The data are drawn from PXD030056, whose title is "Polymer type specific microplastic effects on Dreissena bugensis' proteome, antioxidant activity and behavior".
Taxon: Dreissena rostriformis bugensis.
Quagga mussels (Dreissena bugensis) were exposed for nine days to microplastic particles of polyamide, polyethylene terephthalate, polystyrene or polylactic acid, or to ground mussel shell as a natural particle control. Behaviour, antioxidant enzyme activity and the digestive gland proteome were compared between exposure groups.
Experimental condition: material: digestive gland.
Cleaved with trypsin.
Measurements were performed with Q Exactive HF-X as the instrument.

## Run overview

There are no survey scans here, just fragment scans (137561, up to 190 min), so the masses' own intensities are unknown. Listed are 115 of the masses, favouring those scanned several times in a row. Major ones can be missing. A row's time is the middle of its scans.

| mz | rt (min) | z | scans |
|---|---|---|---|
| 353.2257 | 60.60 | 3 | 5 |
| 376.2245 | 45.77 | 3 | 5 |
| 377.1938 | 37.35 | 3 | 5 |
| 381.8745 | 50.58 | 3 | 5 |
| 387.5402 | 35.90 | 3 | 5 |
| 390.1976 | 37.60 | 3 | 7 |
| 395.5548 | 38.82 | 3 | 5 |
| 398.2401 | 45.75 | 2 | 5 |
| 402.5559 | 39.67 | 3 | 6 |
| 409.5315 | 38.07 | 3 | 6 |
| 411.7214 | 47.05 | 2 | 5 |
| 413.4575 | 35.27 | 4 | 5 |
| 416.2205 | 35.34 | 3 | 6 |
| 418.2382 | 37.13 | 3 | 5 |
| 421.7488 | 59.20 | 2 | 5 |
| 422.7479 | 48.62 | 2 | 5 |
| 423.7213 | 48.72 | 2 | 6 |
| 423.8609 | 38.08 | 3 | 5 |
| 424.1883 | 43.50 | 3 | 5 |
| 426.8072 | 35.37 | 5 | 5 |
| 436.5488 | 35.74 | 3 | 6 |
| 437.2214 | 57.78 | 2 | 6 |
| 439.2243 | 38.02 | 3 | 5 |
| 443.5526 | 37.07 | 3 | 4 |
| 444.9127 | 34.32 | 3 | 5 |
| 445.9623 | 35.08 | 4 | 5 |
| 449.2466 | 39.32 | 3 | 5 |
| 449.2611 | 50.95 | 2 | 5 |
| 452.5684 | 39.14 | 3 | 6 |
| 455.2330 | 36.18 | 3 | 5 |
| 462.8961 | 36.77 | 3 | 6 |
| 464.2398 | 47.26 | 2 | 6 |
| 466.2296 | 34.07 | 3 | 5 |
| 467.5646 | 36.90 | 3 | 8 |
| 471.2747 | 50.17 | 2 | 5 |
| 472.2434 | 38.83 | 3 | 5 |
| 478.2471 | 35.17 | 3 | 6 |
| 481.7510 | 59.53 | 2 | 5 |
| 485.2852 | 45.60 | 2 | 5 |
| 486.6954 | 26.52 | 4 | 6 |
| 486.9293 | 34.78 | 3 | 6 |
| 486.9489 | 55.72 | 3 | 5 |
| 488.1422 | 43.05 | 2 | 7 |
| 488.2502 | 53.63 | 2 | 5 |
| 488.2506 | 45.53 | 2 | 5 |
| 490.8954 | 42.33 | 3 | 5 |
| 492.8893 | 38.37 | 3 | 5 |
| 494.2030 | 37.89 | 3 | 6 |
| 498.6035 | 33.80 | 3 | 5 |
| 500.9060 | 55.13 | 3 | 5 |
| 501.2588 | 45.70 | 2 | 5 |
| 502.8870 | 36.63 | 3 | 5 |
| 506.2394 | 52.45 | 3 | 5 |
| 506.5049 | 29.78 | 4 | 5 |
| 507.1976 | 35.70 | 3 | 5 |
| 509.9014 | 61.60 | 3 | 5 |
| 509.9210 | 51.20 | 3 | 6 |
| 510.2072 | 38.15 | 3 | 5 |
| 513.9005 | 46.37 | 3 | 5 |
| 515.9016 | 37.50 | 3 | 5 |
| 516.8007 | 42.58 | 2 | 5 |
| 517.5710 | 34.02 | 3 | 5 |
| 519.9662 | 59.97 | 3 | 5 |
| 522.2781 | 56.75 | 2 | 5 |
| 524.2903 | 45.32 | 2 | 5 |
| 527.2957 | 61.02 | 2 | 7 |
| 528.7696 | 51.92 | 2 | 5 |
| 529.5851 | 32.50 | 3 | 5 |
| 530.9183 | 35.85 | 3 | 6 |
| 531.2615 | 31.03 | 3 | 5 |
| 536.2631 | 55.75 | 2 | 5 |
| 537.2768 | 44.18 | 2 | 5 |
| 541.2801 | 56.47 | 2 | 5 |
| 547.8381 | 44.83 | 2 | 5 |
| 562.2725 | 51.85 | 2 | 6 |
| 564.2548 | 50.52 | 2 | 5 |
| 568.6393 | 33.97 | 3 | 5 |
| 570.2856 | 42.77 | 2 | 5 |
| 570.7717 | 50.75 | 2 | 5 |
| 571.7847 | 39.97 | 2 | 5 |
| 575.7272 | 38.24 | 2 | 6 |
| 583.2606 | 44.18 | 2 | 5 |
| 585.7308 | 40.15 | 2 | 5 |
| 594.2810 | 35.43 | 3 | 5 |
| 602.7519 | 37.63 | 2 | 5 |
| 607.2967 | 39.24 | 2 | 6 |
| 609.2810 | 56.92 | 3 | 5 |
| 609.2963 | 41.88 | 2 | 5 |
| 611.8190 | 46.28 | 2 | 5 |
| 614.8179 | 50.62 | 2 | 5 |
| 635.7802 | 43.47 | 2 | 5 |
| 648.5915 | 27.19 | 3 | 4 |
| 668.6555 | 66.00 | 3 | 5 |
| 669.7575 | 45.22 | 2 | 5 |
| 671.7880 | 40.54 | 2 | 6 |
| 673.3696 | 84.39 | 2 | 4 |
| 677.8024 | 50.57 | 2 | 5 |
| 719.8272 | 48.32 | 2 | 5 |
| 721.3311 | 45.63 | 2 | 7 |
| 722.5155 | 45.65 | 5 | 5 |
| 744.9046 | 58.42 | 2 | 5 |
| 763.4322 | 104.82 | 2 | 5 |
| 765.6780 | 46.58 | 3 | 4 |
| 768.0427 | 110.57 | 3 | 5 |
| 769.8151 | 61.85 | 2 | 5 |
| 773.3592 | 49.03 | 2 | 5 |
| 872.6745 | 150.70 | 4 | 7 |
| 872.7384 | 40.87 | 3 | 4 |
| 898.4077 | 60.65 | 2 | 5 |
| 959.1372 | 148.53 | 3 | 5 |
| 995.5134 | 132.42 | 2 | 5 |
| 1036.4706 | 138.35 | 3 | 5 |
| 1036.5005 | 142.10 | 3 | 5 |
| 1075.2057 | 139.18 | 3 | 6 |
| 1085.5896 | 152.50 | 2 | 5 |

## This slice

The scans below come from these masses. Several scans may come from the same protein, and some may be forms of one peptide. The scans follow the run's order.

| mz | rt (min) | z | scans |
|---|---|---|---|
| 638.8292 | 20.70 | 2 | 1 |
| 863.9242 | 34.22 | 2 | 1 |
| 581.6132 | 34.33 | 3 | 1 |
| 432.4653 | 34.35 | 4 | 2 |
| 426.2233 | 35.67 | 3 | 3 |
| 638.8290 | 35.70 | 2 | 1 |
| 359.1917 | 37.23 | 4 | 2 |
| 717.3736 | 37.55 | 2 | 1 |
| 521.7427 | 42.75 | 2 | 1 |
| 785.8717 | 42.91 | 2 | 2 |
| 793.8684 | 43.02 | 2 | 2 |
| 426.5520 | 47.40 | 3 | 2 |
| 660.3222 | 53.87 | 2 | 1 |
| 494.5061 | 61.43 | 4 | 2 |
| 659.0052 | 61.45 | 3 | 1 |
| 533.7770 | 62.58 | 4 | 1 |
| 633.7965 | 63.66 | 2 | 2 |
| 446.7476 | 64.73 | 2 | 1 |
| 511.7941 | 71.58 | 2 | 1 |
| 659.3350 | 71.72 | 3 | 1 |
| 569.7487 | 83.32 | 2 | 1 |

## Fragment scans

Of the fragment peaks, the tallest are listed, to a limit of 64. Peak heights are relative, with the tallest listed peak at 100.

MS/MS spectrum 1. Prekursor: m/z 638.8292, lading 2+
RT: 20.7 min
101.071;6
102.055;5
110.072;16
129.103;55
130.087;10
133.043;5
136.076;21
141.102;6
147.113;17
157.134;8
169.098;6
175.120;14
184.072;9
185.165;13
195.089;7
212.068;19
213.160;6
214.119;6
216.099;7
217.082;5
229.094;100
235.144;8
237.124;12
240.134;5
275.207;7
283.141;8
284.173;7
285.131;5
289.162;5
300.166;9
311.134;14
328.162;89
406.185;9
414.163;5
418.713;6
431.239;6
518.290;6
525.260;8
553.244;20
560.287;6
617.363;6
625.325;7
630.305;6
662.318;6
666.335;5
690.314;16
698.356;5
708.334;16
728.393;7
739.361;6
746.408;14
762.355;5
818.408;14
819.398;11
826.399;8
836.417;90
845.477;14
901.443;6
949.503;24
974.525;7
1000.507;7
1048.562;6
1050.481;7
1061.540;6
First choice: NNVIPNGHFHK
How sure: 0.99
Explained peaks: b2 (229.094); y7 (836.417); b3 (328.162); y1-H2O (129.103); y8 (949.503); b2-NH3 (212.068); y1 (147.113); imm. H (110.072); int PNGHFH (690.314); b3-NH3 (311.134); int VI-CO (185.165); y7-NH3 (819.398); y1-NH3 (130.087); int PNGH (406.185); a3 (300.166); y5 (625.325); y2 (284.173); int GH (195.089); y6 (739.361); y7++ (418.713); int NV (214.119); y9 (1048.562); int VI (213.160); y3 (431.239)

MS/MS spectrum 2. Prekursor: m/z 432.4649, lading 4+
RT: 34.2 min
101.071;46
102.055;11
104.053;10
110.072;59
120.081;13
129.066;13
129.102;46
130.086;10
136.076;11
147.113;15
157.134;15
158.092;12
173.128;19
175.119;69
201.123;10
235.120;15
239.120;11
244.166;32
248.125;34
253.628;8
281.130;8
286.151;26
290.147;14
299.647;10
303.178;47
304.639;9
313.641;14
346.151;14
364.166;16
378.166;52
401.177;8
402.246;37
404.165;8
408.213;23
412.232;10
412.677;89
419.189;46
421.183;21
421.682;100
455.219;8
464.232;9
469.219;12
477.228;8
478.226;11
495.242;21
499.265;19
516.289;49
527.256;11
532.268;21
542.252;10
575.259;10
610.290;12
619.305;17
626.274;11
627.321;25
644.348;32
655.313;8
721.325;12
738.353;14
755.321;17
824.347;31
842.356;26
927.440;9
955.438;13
First choice: RNHSMESLQQNVQR
How sure: 0.99
Explained peaks: b7++ (421.682); b7-H2O++ (412.677); y1 (175.119); imm. H (110.072); b6++ (378.166); y4 (516.289); y2 (303.178); imm. Q (101.071); y3 (402.246); b4++ (248.125); y5 (644.348); b7-H2O (824.347); y2-NH3 (286.151); b7 (842.356); y5-NH3 (627.321); b3 (408.213); b4 (495.242); y4-NH3 (499.265); int SL-CO (173.128); b6 (755.321); b5++ (313.641); b8 (955.438); y1-NH3 (158.092); b8-H2O++ (469.219); b8++ (478.226); b4-H2O++ (239.120); imm. E (102.055); int SL (201.123); imm. M (104.053); b9++ (542.252); a8 (927.440); b5-H2O++ (304.639); b4-H2O (477.228)

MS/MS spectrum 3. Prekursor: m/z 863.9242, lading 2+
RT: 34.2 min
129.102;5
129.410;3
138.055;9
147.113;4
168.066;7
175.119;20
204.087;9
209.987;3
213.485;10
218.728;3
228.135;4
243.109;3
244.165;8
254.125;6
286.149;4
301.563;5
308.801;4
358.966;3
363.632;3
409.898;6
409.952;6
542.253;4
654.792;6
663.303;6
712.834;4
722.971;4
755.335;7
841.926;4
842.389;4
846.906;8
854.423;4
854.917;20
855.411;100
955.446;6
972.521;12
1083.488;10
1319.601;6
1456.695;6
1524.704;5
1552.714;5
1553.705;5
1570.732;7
Same neutral mass as scan 2, at another charge and at about the same time. The peaks in common include that scan's b6, b8, b9++ and y1.
First choice: RNHSMESLQQNVQR
How sure: 0.99
Explained peaks: p-NH3++ (855.411); p-H2O++ (854.917); y1 (175.119); y8 (972.521); b9 (1083.488); b6 (755.335); y13 (1570.732); b11++ (663.303); b2-NH3 (254.125); b8 (955.446); b11-NH3++ (654.792); y12 (1456.695); y13-NH3 (1553.705); b13 (1552.714); int VQ (228.135); b9++ (542.253); b12++ (712.834); y2-NH3 (286.149); int QN (243.109)

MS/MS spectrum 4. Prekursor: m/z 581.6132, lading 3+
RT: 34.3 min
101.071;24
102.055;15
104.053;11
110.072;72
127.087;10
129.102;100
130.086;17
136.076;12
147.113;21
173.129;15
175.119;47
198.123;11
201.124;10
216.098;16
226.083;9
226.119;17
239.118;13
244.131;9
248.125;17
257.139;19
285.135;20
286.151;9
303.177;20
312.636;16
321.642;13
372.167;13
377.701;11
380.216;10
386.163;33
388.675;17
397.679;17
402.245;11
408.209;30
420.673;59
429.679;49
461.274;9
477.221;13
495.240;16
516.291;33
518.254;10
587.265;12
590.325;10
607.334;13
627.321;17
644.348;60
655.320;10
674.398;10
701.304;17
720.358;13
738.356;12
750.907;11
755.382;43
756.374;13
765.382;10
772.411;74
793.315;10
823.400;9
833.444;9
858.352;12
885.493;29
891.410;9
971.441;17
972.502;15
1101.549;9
Against scan 2, this peptide measures about 15.99 Da heavier. The peaks in common include that scan's b3, b4, b4++, y1, y2, y3, y4 and y5. Shifted by that mass, divided by the ion's charge: scan 2's b5++ to 321.642, b6++ to 386.163, b7 to 858.352, b7++ to 429.679, b8 to 971.441.
First choice: RNHSM[Oxidation]ESLQQNVQR
How sure: 0.99
Explained peaks: y6 (772.411); imm. H (110.072); y5 (644.348); b7-H2O++ (420.673); b7++ (429.679); y1 (175.119); y6-NH3 (755.382); y4 (516.291); b6++ (386.163); b3 (408.209); y7 (885.493); imm. Q (101.071); y2 (303.177); y5-NH3 (627.321); b4++ (248.125); b8 (971.441); b4 (495.240); b5-H2O++ (312.636); int SL-CO (173.129); imm. E (102.055); b5++ (321.642); b8-H2O++ (477.221); b4-H2O++ (239.118); b7 (858.352); y3 (402.245); imm. M (104.053); int SL (201.124); a3 (380.216); y2-NH3 (286.151)

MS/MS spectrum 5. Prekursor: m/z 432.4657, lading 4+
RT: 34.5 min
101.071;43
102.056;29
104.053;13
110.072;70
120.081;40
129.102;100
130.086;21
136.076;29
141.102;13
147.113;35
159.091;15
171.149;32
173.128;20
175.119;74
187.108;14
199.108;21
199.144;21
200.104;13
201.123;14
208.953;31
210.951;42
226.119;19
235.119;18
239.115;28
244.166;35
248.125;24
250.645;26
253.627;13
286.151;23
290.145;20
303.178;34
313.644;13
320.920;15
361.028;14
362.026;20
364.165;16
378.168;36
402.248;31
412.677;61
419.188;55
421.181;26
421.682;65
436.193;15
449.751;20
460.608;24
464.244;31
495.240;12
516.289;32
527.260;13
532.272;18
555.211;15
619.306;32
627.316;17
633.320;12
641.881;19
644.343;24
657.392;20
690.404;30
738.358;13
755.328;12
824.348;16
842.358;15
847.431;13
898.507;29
Same precursor as scan 2 and at about the same time. Recurring here: that scan's b6++, b7, b7++, y1, y2, y3, y4 and y5.
First choice: RNHSMESLQQNVQR
How sure: 0.99
Explained peaks: y1 (175.119); imm. H (110.072); b7++ (421.682); b7-H2O++ (412.677); imm. Q (101.071); b6++ (378.168); y2 (303.178); y4 (516.289); y3 (402.248); imm. E (102.056); b4-H2O++ (239.115); y5 (644.343); b4++ (248.125); y2-NH3 (286.151); y5-NH3 (627.316); b7-H2O (824.348); b7 (842.358); imm. M (104.053); b5++ (313.644); b4 (495.240); b6 (755.328)

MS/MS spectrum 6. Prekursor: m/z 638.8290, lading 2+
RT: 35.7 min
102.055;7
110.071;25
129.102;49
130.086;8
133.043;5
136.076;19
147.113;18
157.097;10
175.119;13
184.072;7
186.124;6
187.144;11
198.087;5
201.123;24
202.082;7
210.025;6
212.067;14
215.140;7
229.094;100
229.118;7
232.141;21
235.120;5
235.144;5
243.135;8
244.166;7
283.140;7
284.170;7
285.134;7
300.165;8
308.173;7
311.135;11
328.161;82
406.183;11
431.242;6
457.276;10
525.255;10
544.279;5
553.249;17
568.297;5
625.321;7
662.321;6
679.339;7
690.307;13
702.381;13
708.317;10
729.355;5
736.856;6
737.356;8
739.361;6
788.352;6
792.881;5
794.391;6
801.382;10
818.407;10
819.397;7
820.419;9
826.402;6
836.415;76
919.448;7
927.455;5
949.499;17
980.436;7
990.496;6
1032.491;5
Same precursor as scan 1, but 15 min later. Recurring here: scan 1's b3, y1, y2, y3, y5, y6, y7 and y8.
First choice: NNVIPNGHFHK
How sure: 0.99
Explained peaks: b2 (229.094); b3 (328.161); y7 (836.415); y1-H2O (129.102); imm. H (110.071); y1 (147.113); int PNGHF (553.249); y8 (949.499); b2-NH3 (212.067); int PNGHFH (690.307); int PNGH (406.183); b3-NH3 (311.135); a3 (300.165); y1-NH3 (130.086); y5 (625.321); y7-NH3 (819.397); y2 (284.170); int HF (285.134); y3 (431.242); y6 (739.361); y4 (568.297)

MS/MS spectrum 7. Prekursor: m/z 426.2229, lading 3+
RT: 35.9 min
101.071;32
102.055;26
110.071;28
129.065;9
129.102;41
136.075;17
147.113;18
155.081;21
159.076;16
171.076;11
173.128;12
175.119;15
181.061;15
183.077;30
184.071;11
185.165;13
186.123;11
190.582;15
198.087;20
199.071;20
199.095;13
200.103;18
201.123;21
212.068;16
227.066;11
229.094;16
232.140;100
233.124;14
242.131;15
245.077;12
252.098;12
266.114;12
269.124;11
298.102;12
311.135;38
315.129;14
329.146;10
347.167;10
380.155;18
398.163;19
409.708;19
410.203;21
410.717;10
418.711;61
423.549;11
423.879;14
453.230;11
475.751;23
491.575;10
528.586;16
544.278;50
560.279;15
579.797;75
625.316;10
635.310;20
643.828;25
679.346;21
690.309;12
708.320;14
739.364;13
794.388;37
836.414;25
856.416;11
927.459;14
Same neutral mass as scan 1, at another charge, but 15 min later. The peaks in common include that scan's b2, y1, y5, y6, y7 and y7++.
First choice: NNVIPNGHFHK
How sure: 0.99
Explained peaks: y7++ (418.711); y1-H2O (129.102); b3-NH3 (311.135); imm. H (110.071); y7 (836.414); y7-NH3++ (410.203); b6-NH3 (635.310); y1 (147.113); b2-NH3 (212.068); b2 (229.094); y6 (739.364); int PNGHFH (690.309); int PNG (269.124); y5 (625.316)
Probably mixed in: EAQSIEDAQAHRPHNVDGR [z=5] - y1 (175.119); y2 (232.140); b3 (329.146); y3 (347.167); y5 (560.279); y7 (794.388)

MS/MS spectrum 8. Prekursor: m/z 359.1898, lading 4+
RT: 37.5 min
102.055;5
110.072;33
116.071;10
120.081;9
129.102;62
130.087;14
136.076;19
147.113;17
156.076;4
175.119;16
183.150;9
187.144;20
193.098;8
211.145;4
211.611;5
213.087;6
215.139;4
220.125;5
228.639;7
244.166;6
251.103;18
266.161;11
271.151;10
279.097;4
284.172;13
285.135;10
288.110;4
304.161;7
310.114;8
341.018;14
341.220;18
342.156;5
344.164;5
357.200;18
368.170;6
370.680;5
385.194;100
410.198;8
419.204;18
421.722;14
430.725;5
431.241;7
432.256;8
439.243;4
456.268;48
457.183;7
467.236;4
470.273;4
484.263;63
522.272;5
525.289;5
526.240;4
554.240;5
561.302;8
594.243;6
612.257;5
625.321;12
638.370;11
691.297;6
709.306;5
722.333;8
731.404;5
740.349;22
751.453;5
Against scan 1, the neutral mass is about 157.09 Da heavier. The peaks in common include that scan's y1, y2, y3 and y5.
First choice: RNNVIPN[Deamidated]GHFHK
How sure: 0.99
Explained peaks: b3 (385.194); b4 (484.263); y1-H2O (129.102); a4 (456.268); imm. H (110.072); y6 (740.349); a3 (357.200); y7++ (419.204); y1 (147.113); y1-NH3 (130.087); y2 (284.172); y5 (625.321); y2-H2O (266.161); int HF (285.135); b2 (271.151); int IP-CO (183.150); imm. F (120.081); int N[Deamidated]GH (310.114); y3 (431.241); int N[Deamidated]GHF (457.183); int PN[Deamidated]GHFH (691.297); int PN[Deamidated] (213.087); b3-NH3 (368.170); int GHF (342.156); y6++ (370.680); int PN[Deamidated]GHF (554.240); int IP (211.145); b4-NH3 (467.236)

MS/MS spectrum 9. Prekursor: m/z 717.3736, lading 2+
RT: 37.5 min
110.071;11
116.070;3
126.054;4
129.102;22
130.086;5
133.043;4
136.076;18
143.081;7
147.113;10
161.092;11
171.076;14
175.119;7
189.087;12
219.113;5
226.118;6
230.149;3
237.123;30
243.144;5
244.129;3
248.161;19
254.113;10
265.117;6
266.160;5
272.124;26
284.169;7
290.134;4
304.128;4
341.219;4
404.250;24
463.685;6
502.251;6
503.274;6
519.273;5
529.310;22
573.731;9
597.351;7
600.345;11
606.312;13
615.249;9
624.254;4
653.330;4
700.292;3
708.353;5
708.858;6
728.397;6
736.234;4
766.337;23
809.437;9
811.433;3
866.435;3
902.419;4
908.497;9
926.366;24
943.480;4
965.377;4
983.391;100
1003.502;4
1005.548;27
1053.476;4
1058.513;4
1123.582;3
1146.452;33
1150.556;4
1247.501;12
First choice: RNNVIPN[Deamidated]GHFHK
How sure: 0.55
Explained peaks: y1-H2O (129.102); imm. H (110.071); y1 (147.113); b7 (809.437); b5 (597.351); y2 (284.169); p-NH3++ (708.858); b9++ (502.251); y1-NH3 (130.086); y2-H2O (266.160); p-H2O++ (708.353); b10 (1150.556); b9 (1003.502); b8 (866.435)

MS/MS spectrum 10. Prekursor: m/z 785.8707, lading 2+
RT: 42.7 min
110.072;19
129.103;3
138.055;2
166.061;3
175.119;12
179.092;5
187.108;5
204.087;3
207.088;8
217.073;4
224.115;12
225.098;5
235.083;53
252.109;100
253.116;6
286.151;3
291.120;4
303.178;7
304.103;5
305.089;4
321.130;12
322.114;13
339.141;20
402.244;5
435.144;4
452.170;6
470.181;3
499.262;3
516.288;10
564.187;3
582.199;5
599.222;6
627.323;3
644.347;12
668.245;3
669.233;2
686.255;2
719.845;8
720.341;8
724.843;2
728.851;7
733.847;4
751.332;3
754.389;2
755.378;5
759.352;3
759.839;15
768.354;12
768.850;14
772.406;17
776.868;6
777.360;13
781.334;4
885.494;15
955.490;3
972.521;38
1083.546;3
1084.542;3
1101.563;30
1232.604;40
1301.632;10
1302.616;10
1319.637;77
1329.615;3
Relative to scan 2, this peptide measures about 156.10 Da lighter. Recurring here: that scan's y1, y2, y3, y4 and y5. Shifted by that mass: that scan's b3 to 252.109 (b2 here), b4 to 339.141 (b3 here), b6 to 599.222 (b5 here), b7 to 686.255 (b6 here).
First choice: NHSMESLQQNVQR
How sure: 0.99
Explained peaks: b2 (252.109); y11 (1319.637); b2-NH3 (235.083); y10 (1232.604); y8 (972.521); y9 (1101.563); b3 (339.141); imm. H (110.072); y6 (772.406); y7 (885.494); b3-NH3 (322.114); p-NH3++ (777.360); y5 (644.347); a2 (224.115); b3-H2O (321.130); y1 (175.119); y11-NH3 (1302.616); y4 (516.288); y11-H2O (1301.632); y12-H2O++ (719.845); y12-NH3++ (720.341); int HS-H2O (207.088); y2 (303.178); y12++ (728.851); p-H2O++ (776.868); b5 (599.222); b4-H2O (452.170); b5-NH3 (582.199); int HS (225.098); y6-NH3 (755.378); y3 (402.244); b7-H2O (781.334); y5-NH3 (627.323); y9-NH3 (1084.542); b4 (470.181); y9-H2O (1083.546); y8-NH3 (955.490); y4-NH3 (499.262); b6-H2O (668.245); y2-NH3 (286.151); b6-NH3 (669.233); b6 (686.255)

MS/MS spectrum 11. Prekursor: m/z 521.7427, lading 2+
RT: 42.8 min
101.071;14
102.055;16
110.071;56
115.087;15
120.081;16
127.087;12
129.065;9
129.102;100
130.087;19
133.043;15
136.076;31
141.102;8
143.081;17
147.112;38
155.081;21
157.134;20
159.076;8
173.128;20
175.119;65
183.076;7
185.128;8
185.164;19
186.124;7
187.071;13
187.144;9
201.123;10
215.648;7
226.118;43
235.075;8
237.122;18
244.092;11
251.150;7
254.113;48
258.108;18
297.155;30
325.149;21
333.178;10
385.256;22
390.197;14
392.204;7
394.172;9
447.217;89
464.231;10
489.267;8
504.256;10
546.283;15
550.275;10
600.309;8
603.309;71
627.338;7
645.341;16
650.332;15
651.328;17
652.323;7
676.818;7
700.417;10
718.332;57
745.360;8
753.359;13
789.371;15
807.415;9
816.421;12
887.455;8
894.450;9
First choice: [Gln->pyro-Glu]-QAAADGVGGGEK
How sure: 0.99
Explained peaks: y1-H2O (129.102); y5 (447.217); y7 (603.309); y8 (718.332); b3 (254.113); a3 (226.118); y1 (147.112); a4 (297.155); a2 (155.081); b4 (325.149); y1-NH3 (130.087); int AAD (258.108); imm. E (102.055); y9 (789.371); y6 (546.283); y4 (390.197); imm. Q (101.071); int ADG (244.092); y3 (333.178); b2 (183.076)

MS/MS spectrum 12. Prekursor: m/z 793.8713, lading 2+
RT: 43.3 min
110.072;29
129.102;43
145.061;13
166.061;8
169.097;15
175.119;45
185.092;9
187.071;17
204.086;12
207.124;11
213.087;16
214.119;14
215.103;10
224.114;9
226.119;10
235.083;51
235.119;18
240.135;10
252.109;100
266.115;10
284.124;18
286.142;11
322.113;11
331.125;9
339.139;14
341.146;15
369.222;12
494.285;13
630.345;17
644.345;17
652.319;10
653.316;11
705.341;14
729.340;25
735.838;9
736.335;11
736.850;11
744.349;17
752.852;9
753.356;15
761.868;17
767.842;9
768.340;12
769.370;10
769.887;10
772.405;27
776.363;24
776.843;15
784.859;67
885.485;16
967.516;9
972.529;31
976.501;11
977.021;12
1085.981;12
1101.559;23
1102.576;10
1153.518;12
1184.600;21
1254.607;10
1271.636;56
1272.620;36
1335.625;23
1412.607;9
Against scan 10, this peptide measures about 16.00 Da heavier. Shared peaks include that scan's b2, b3, y1, y5, y6, y7, y8 and y9. Shifted by that mass, divided by the ion's charge: that scan's y11 to 1335.625, y12++ to 736.850.
First choice: NHSM[Oxidation]ESLQQNVQR
How sure: 0.99
Explained peaks: b2 (252.109); p-H2O++ (784.859); y11-CH4SO (1271.636); b2-NH3 (235.083); y1 (175.119); y8 (972.529); imm. H (110.072); y6 (772.405); y9 (1101.559); y11 (1335.625); y10-CH4SO (1184.600); y5 (644.345); p-CH4SO++ (761.868); y7 (885.485); int NV (214.119); b3 (339.139); y12++ (736.850); b3-NH3 (322.113); a2 (224.114); b12 (1412.607)

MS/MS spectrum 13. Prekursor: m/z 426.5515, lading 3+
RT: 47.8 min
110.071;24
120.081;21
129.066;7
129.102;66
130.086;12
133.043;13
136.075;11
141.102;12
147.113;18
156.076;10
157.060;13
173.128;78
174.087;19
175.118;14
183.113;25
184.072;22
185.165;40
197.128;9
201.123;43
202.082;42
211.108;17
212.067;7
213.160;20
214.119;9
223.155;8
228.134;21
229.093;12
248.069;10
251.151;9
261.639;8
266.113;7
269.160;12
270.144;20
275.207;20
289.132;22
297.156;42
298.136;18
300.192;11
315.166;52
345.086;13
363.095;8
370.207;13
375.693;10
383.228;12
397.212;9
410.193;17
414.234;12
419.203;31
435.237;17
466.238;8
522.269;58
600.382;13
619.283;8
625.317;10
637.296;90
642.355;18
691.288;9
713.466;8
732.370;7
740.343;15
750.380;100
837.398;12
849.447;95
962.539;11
Compared with scan 7, this peptide measures about 0.99 Da heavier. Shared peaks include that scan's b2, y1 and y5. Shifted by that mass, divided by the ion's charge: that scan's y6 to 740.343, y7 to 837.398, y7++ to 419.203.
First choice: NNVIPN[Deamidated]GHFHK
How sure: 0.80
Explained peaks: y1-H2O (129.102); y7++ (419.203); imm. H (110.071); imm. F (120.081); y1 (147.113); y6 (740.343); y1-NH3 (130.086); y7 (837.398); b2 (229.093); y5 (625.317); b2-NH3 (212.067)

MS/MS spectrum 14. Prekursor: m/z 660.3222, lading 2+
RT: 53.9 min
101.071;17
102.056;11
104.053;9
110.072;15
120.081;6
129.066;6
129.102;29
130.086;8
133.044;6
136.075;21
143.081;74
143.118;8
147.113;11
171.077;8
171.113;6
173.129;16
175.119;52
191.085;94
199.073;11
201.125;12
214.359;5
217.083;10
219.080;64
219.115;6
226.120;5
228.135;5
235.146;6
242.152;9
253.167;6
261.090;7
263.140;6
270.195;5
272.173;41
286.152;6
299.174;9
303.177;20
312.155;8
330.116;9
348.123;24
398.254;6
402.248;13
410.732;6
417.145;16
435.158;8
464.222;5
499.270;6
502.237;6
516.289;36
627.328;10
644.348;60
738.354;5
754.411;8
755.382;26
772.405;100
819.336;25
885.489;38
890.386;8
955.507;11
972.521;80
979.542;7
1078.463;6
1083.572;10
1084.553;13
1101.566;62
Compared with scan 10, this peptide measures about 251.10 Da lighter. Recurring here: that scan's y2, y3, y4, y5, y6, y7, y8 and y9. Shifted by that mass: scan 10's b4 to 219.080 (b2 here), b5 to 348.123 (b3 here), b6 to 435.158 (b4 here).
First choice: SMESLQQNVQR
How sure: 0.99
Explained peaks: y6 (772.405); a2 (191.085); y8 (972.521); b2 (219.080); y9 (1101.566); y5 (644.348); y1 (175.119); y7 (885.489); y4 (516.289); y6-NH3 (755.382); b3 (348.123); y2 (303.177); imm. Q (101.071); b4-H2O (417.145); int SL-CO (173.129); y3 (402.248); int SL (201.125); int ES-H2O (199.073); imm. E (102.056); y5-NH3 (627.328); int ES (217.083); int LQ (242.152); imm. M (104.053); b3-H2O (330.116); b4 (435.158); int ME (261.090); y2-NH3 (286.152); int VQ (228.135)

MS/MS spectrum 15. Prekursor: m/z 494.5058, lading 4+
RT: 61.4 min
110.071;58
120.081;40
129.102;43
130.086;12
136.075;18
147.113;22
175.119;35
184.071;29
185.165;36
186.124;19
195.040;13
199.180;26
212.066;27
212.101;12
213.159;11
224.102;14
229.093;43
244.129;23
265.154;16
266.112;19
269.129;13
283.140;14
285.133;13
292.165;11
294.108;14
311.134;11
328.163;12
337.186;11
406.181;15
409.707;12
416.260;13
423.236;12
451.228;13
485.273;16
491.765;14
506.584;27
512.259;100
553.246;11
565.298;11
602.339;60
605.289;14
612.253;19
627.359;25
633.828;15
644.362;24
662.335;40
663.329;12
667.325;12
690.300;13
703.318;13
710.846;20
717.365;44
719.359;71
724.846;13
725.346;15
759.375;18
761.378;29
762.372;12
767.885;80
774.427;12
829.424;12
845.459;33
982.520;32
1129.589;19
Compared with scan 7, the neutral mass is about 698.35 Da heavier. Shared peaks include scan 7's b2. Shifted by that mass, divided by the ion's charge: that scan's y1 to 845.459 (y6 here), y7++ to 767.885 (y12++ here).
First choice: NNVIPNGHFHKDWQIR
How sure: 0.99
Explained peaks: y12+++ (512.259); y12++ (767.885); y11++ (719.359); y4 (602.339); imm. H (110.071); y5 (717.365); b2 (229.093); imm. F (120.081); y10++ (662.335); int VI-CO (185.165); y1 (175.119); y6 (845.459); y7 (982.520); b2-NH3 (212.066); int KD (244.129); y11-NH3++ (710.846); y8 (1129.589); y12-NH3++ (759.375); int PNGH (406.181); y9++ (633.828); y7++ (491.765); int HF (285.133); y3 (416.260); b3 (328.163); y6++ (423.236); int PN (212.101); b3-NH3 (311.134); y8++ (565.298); int VI (213.159)

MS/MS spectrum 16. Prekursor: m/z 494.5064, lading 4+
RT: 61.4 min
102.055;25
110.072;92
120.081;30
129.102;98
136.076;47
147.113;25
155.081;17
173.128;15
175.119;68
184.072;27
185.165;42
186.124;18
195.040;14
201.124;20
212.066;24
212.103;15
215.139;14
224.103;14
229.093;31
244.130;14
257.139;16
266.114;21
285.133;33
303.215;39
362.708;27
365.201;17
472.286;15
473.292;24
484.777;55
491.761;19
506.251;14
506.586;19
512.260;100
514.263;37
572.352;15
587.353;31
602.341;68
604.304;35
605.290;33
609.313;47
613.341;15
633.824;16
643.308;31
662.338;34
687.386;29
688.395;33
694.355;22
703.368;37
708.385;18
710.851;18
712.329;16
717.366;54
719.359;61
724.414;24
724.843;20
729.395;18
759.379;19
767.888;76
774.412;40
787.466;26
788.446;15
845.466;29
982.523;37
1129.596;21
The same precursor as scan 15 and at about the same time. Shared peaks include that scan's y7, y7++, y8, y9++, y10++, y11++, y12++ and y12+++.
First choice: NNVIPNGHFHKDWQIR
How sure: 0.99
Explained peaks: y12+++ (512.260); imm. H (110.072); y12++ (767.888); y4 (602.341); y1 (175.119); y11++ (719.359); y5 (717.366); y7 (982.523); y10++ (662.338); b2 (229.093); imm. F (120.081); y6 (845.466); b2-NH3 (212.066); y8 (1129.596); y12-NH3++ (759.379); y7++ (491.761); y11-NH3++ (710.851); y9++ (633.824)

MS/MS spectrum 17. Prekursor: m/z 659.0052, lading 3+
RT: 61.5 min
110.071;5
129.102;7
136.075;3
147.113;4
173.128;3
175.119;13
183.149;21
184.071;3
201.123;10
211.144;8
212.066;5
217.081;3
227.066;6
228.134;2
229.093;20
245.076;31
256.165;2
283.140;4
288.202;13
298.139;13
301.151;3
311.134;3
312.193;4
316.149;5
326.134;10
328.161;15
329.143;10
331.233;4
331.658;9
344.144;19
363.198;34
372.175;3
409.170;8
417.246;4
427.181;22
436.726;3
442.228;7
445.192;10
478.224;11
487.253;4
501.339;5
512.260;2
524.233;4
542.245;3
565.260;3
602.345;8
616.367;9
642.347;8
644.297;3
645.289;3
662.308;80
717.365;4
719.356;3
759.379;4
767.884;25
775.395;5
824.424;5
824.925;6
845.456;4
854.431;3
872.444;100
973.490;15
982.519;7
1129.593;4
Same neutral mass as scan 15, in a different charge state and at about the same time. Recurring here: scan 15's y1, y4, y5, y6, y7, y8, y11++ and y12++.
First choice: NNVIPNGHFHKDWQIR
How sure: 0.99
Explained peaks: y12++ (767.884); b2 (229.093); b3 (328.161); y1 (175.119); y2 (288.202); y4 (602.345); y7 (982.519); y13++ M+1 (824.925); y13++ (824.424); imm. H (110.071); b2-NH3 (212.066); y5 (717.365); y12-NH3++ (759.379); y6 (845.456); y8 (1129.593); b3-NH3 (311.134); y11++ (719.356)

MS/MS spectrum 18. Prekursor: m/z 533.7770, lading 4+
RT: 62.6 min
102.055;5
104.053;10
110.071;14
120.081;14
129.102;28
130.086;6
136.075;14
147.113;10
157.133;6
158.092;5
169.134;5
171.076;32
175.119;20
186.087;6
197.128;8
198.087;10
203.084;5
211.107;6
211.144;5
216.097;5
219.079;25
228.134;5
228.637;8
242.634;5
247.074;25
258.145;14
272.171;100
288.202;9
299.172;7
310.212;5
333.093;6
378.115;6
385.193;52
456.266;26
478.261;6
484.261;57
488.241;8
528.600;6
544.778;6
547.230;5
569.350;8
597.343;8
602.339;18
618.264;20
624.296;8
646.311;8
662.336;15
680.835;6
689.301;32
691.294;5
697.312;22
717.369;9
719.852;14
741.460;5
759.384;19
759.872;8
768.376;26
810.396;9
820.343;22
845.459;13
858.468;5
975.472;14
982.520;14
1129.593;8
Against scan 8, this peptide measures about 698.35 Da heavier. Shared peaks include that scan's b3 and b4. Moved by the same mass, divided by the ion's charge: scan 8's y1 to 845.459 (y6 here), y2 to 982.520 (y7 here), y3 to 1129.593 (y8 here), y6++ to 719.852 (y11++ here), y7++ to 768.376 (y12++ here).
First choice: RNNVIPN[Deamidated]GHFHKDWQIR
How sure: 0.90
Explained peaks: b4 (484.261); b3 (385.193); a4 (456.266); y12++ (768.376); y1 (175.119); y4 (602.339); y10++ (662.336); imm. H (110.071); imm. F (120.081); y7 (982.520); y11++ (719.852); y6 (845.459); y2 (288.202); y5 (717.369); b5 (597.343); a5 (569.350); y8 (1129.593); b5++ (299.172); int PN[Deamidated]GHFH (691.294); int VIP (310.212); y1-NH3 (158.092); b4++ (242.634)

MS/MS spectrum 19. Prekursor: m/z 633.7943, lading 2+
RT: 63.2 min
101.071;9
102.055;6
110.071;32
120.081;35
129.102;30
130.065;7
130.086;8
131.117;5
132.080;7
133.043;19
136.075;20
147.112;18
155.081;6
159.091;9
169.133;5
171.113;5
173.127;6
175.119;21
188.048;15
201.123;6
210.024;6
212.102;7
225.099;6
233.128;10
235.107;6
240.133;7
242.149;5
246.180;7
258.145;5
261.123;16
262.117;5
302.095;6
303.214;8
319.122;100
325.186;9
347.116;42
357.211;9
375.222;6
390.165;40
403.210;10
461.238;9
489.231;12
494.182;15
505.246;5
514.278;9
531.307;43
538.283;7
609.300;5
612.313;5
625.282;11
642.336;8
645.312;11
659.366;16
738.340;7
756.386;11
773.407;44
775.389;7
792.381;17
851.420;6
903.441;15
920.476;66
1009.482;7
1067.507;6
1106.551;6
First choice: C[Carbamidomethyl]WFNQPMRK
How sure: 0.99
Explained peaks: a2 (319.122); y7 (920.476); y6 (773.407); y4 (531.307); b2 (347.116); imm. F (120.081); y1-H2O (129.102); a1 (133.043); y1 (147.112); y5 (659.366); b3 (494.182); y7-NH3 (903.441); p-NH3++ (625.282); y6-NH3 (756.386); imm. W (159.091); y4-NH3 (514.278); imm. Q (101.071); y1-NH3 (130.086); y2 (303.214); y5-NH3 (642.336); y8 (1106.551); int FN (262.117)

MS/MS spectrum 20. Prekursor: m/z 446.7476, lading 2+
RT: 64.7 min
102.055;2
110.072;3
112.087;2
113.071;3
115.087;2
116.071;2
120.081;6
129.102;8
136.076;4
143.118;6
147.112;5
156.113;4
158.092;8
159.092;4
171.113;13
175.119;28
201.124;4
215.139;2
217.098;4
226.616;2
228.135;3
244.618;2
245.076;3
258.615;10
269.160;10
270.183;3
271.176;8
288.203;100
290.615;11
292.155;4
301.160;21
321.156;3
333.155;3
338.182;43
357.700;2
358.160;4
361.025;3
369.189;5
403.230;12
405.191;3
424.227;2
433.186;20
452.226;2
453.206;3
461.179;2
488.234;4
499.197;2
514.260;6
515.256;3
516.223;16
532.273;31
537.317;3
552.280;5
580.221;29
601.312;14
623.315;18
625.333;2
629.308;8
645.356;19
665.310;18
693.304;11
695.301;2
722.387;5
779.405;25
First choice: IGVAVDYR
How sure: 0.99
Explained peaks: y2 (338.182); y1 (175.119); y7 (779.405); y5 (623.315); b2 (171.113); y1-NH3 (158.092); a2 (143.118); y4 (552.280); y6 (722.387); imm. Y (136.076); y3 (453.206); y2-NH3 (321.156); b3 (270.183); int GVA (228.135); imm. R-NH3 (112.087)

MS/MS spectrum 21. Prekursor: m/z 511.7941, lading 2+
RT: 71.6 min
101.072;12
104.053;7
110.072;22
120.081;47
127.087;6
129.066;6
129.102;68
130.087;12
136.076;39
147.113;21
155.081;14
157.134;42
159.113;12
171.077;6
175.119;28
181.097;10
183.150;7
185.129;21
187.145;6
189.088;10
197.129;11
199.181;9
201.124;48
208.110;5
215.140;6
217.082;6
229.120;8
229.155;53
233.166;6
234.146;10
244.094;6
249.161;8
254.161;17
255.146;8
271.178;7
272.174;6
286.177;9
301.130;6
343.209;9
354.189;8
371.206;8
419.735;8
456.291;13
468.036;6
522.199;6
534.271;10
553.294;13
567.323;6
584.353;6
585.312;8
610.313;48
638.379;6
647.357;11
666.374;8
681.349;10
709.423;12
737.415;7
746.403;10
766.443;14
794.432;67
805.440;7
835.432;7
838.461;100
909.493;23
First choice: IAPRPMAGPL
How sure: 0.99
Explained peaks: y8 (838.461); b8 (794.432); y2 (229.155); int PRPMAG (610.313); a2 (157.134); y9 (909.493); b2 (185.129); a8 (766.443); int PRPMA (553.294); a7 (709.423); y3 (286.177); y6 (585.312); y8++ (419.735); b6 (666.374); y7++ (371.206); imm. M (104.053); b7 (737.415); a6 (638.379)

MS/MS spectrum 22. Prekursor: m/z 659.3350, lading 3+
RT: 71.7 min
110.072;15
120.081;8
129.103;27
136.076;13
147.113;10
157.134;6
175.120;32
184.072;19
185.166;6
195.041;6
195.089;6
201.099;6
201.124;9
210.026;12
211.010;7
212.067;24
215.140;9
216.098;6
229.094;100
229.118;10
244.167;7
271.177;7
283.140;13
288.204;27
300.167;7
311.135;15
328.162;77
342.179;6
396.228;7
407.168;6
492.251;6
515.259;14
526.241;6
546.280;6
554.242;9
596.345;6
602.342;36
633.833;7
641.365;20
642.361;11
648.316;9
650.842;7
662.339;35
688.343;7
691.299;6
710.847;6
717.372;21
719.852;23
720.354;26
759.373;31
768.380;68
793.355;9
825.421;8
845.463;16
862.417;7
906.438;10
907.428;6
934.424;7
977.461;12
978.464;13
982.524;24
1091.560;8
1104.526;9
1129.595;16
Against scan 16, this peptide measures about 0.99 Da heavier. Recurring here: scan 16's y1, y4, y5, y6, y7, y8, y9++ and y10++. Shifted by that mass, divided by the ion's charge: that scan's y11++ to 719.852, y12++ to 768.380.
First choice: NNVIPN[Deamidated]GHFHKDWQIR
How sure: 0.99
Explained peaks: b2 (229.094); b3 (328.162); y12++ (768.380); y4 (602.342); y10++ (662.339); y1 (175.120); y12-H2O++ (759.373); y2 (288.204); y11++ M+1 (720.354); y7 (982.524); b2-NH3 (212.067); y11++ (719.852); y5 (717.372); y8 (1129.595); y6 (845.463); b3-NH3 (311.135); imm. H (110.072); imm. F (120.081); y9++ (633.833); a3 (300.167); y2-NH3 (271.177); int PN[Deamidated]GH (407.168); int GH (195.089); int PN[Deamidated]GHFH (691.299); a2 (201.099); y11-H2O++ (710.847)

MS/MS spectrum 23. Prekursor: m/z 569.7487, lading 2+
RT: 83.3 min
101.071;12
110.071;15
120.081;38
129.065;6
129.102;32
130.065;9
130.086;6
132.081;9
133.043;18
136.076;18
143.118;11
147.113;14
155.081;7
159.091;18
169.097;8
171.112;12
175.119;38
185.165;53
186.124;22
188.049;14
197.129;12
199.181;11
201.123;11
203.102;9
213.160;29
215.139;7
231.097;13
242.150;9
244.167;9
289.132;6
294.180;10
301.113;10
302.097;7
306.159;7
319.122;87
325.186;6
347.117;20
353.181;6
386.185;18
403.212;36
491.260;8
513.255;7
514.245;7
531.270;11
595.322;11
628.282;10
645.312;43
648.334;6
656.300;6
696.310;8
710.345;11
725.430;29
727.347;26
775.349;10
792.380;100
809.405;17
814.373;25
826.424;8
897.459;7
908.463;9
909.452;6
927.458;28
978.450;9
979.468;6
Compared with scan 19, the neutral mass is about 128.09 Da lighter. Shared peaks include that scan's b2. Moved by the same mass: scan 19's y2 to 175.119 (y1 here), y4 to 403.212 (y3 here), y5 to 531.270 (y4 here), y6 to 645.312 (y5 here), y7 to 792.380 (y6 here).
First choice: C[Carbamidomethyl]WFNQPMR
How sure: 0.99
Explained peaks: y6 (792.380); a2 (319.122); y5 (645.312); imm. F (120.081); y1 (175.119); y3 (403.212); b2 (347.117); imm. W (159.091); a1 (133.043); y3-NH3 (386.185); imm. Q (101.071); y4 (531.270); y6-NH3 (775.349); y5-NH3 (628.282); y2 (306.159); y4-NH3 (514.245); y2-NH3 (289.132)

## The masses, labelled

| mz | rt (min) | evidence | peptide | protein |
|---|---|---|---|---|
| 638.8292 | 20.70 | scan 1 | NNVIPNGHFHK | 60S ribosomal protein L13 (A0A9D4IKG3) |
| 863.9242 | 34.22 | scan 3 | RNHSMESLQQNVQR | 60S ribosomal protein L13 (A0A9D4IKG3) |
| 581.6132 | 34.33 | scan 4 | RNHSM[Oxidation]ESLQQNVQR | 60S ribosomal protein L13 (A0A9D4IKG3) |
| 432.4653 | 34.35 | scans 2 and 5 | RNHSMESLQQNVQR | 60S ribosomal protein L13 (A0A9D4IKG3) |
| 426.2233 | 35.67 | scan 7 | NNVIPNGHFHK | 60S ribosomal protein L13 (A0A9D4IKG3) |
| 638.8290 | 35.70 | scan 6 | NNVIPNGHFHK | 60S ribosomal protein L13 (A0A9D4IKG3) |
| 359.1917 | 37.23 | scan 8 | RNNVIPN[Deamidated]GHFHK | 60S ribosomal protein L13 (A0A9D4IKG3) |
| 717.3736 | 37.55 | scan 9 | RNNVIPN[Deamidated]GHFHK (uncertain) | 60S ribosomal protein L13 (A0A9D4IKG3), if the peptide is right |
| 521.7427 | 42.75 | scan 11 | [Gln->pyro-Glu]-QAAADGVGGGEK | 60S ribosomal protein L13 (A0A9D4IKG3) |
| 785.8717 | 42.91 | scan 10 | NHSMESLQQNVQR | 60S ribosomal protein L13 (A0A9D4IKG3) |
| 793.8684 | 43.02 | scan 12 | NHSM[Oxidation]ESLQQNVQR | 60S ribosomal protein L13 (A0A9D4IKG3) |
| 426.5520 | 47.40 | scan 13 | NNVIPN[Deamidated]GHFHK (uncertain) | 60S ribosomal protein L13 (A0A9D4IKG3), if the peptide is right |
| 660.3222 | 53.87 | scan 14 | SMESLQQNVQR | 60S ribosomal protein L13 (A0A9D4IKG3) |
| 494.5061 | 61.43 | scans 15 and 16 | NNVIPNGHFHKDWQIR | 60S ribosomal protein L13 (A0A9D4IKG3) |
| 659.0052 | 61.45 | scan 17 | NNVIPNGHFHKDWQIR | 60S ribosomal protein L13 (A0A9D4IKG3) |
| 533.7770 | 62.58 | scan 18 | RNNVIPN[Deamidated]GHFHKDWQIR | 60S ribosomal protein L13 (A0A9D4IKG3) |
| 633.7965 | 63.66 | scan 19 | C[Carbamidomethyl]WFNQPMRK | 60S ribosomal protein L13 (A0A9D4IKG3) |
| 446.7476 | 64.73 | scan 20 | IGVAVDYR | 60S ribosomal protein L13 (A0A9D4IKG3) |
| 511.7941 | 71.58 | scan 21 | IAPRPMAGPL | 60S ribosomal protein L13 (A0A9D4IKG3) |
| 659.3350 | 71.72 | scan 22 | NNVIPN[Deamidated]GHFHKDWQIR | 60S ribosomal protein L13 (A0A9D4IKG3) |
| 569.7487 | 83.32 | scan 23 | C[Carbamidomethyl]WFNQPMR | 60S ribosomal protein L13 (A0A9D4IKG3) |

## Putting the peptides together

- Scans 1, 2, 3, 4, 5, 6, 7, 8, 10, 11, 12, 14, 15, 16, 17, 18, 19, 20, 21, 22 and 23: 12 peptides of 60S ribosomal protein L13 (DPMN_177720, A0A9D4IKG3, Dreissena polymorpha). These scans cover residues 5-21, 24-32, 46-55, 94-101, 103-116 and 201-212 of its 219 residues. Scans 9 and 13 may belong here too.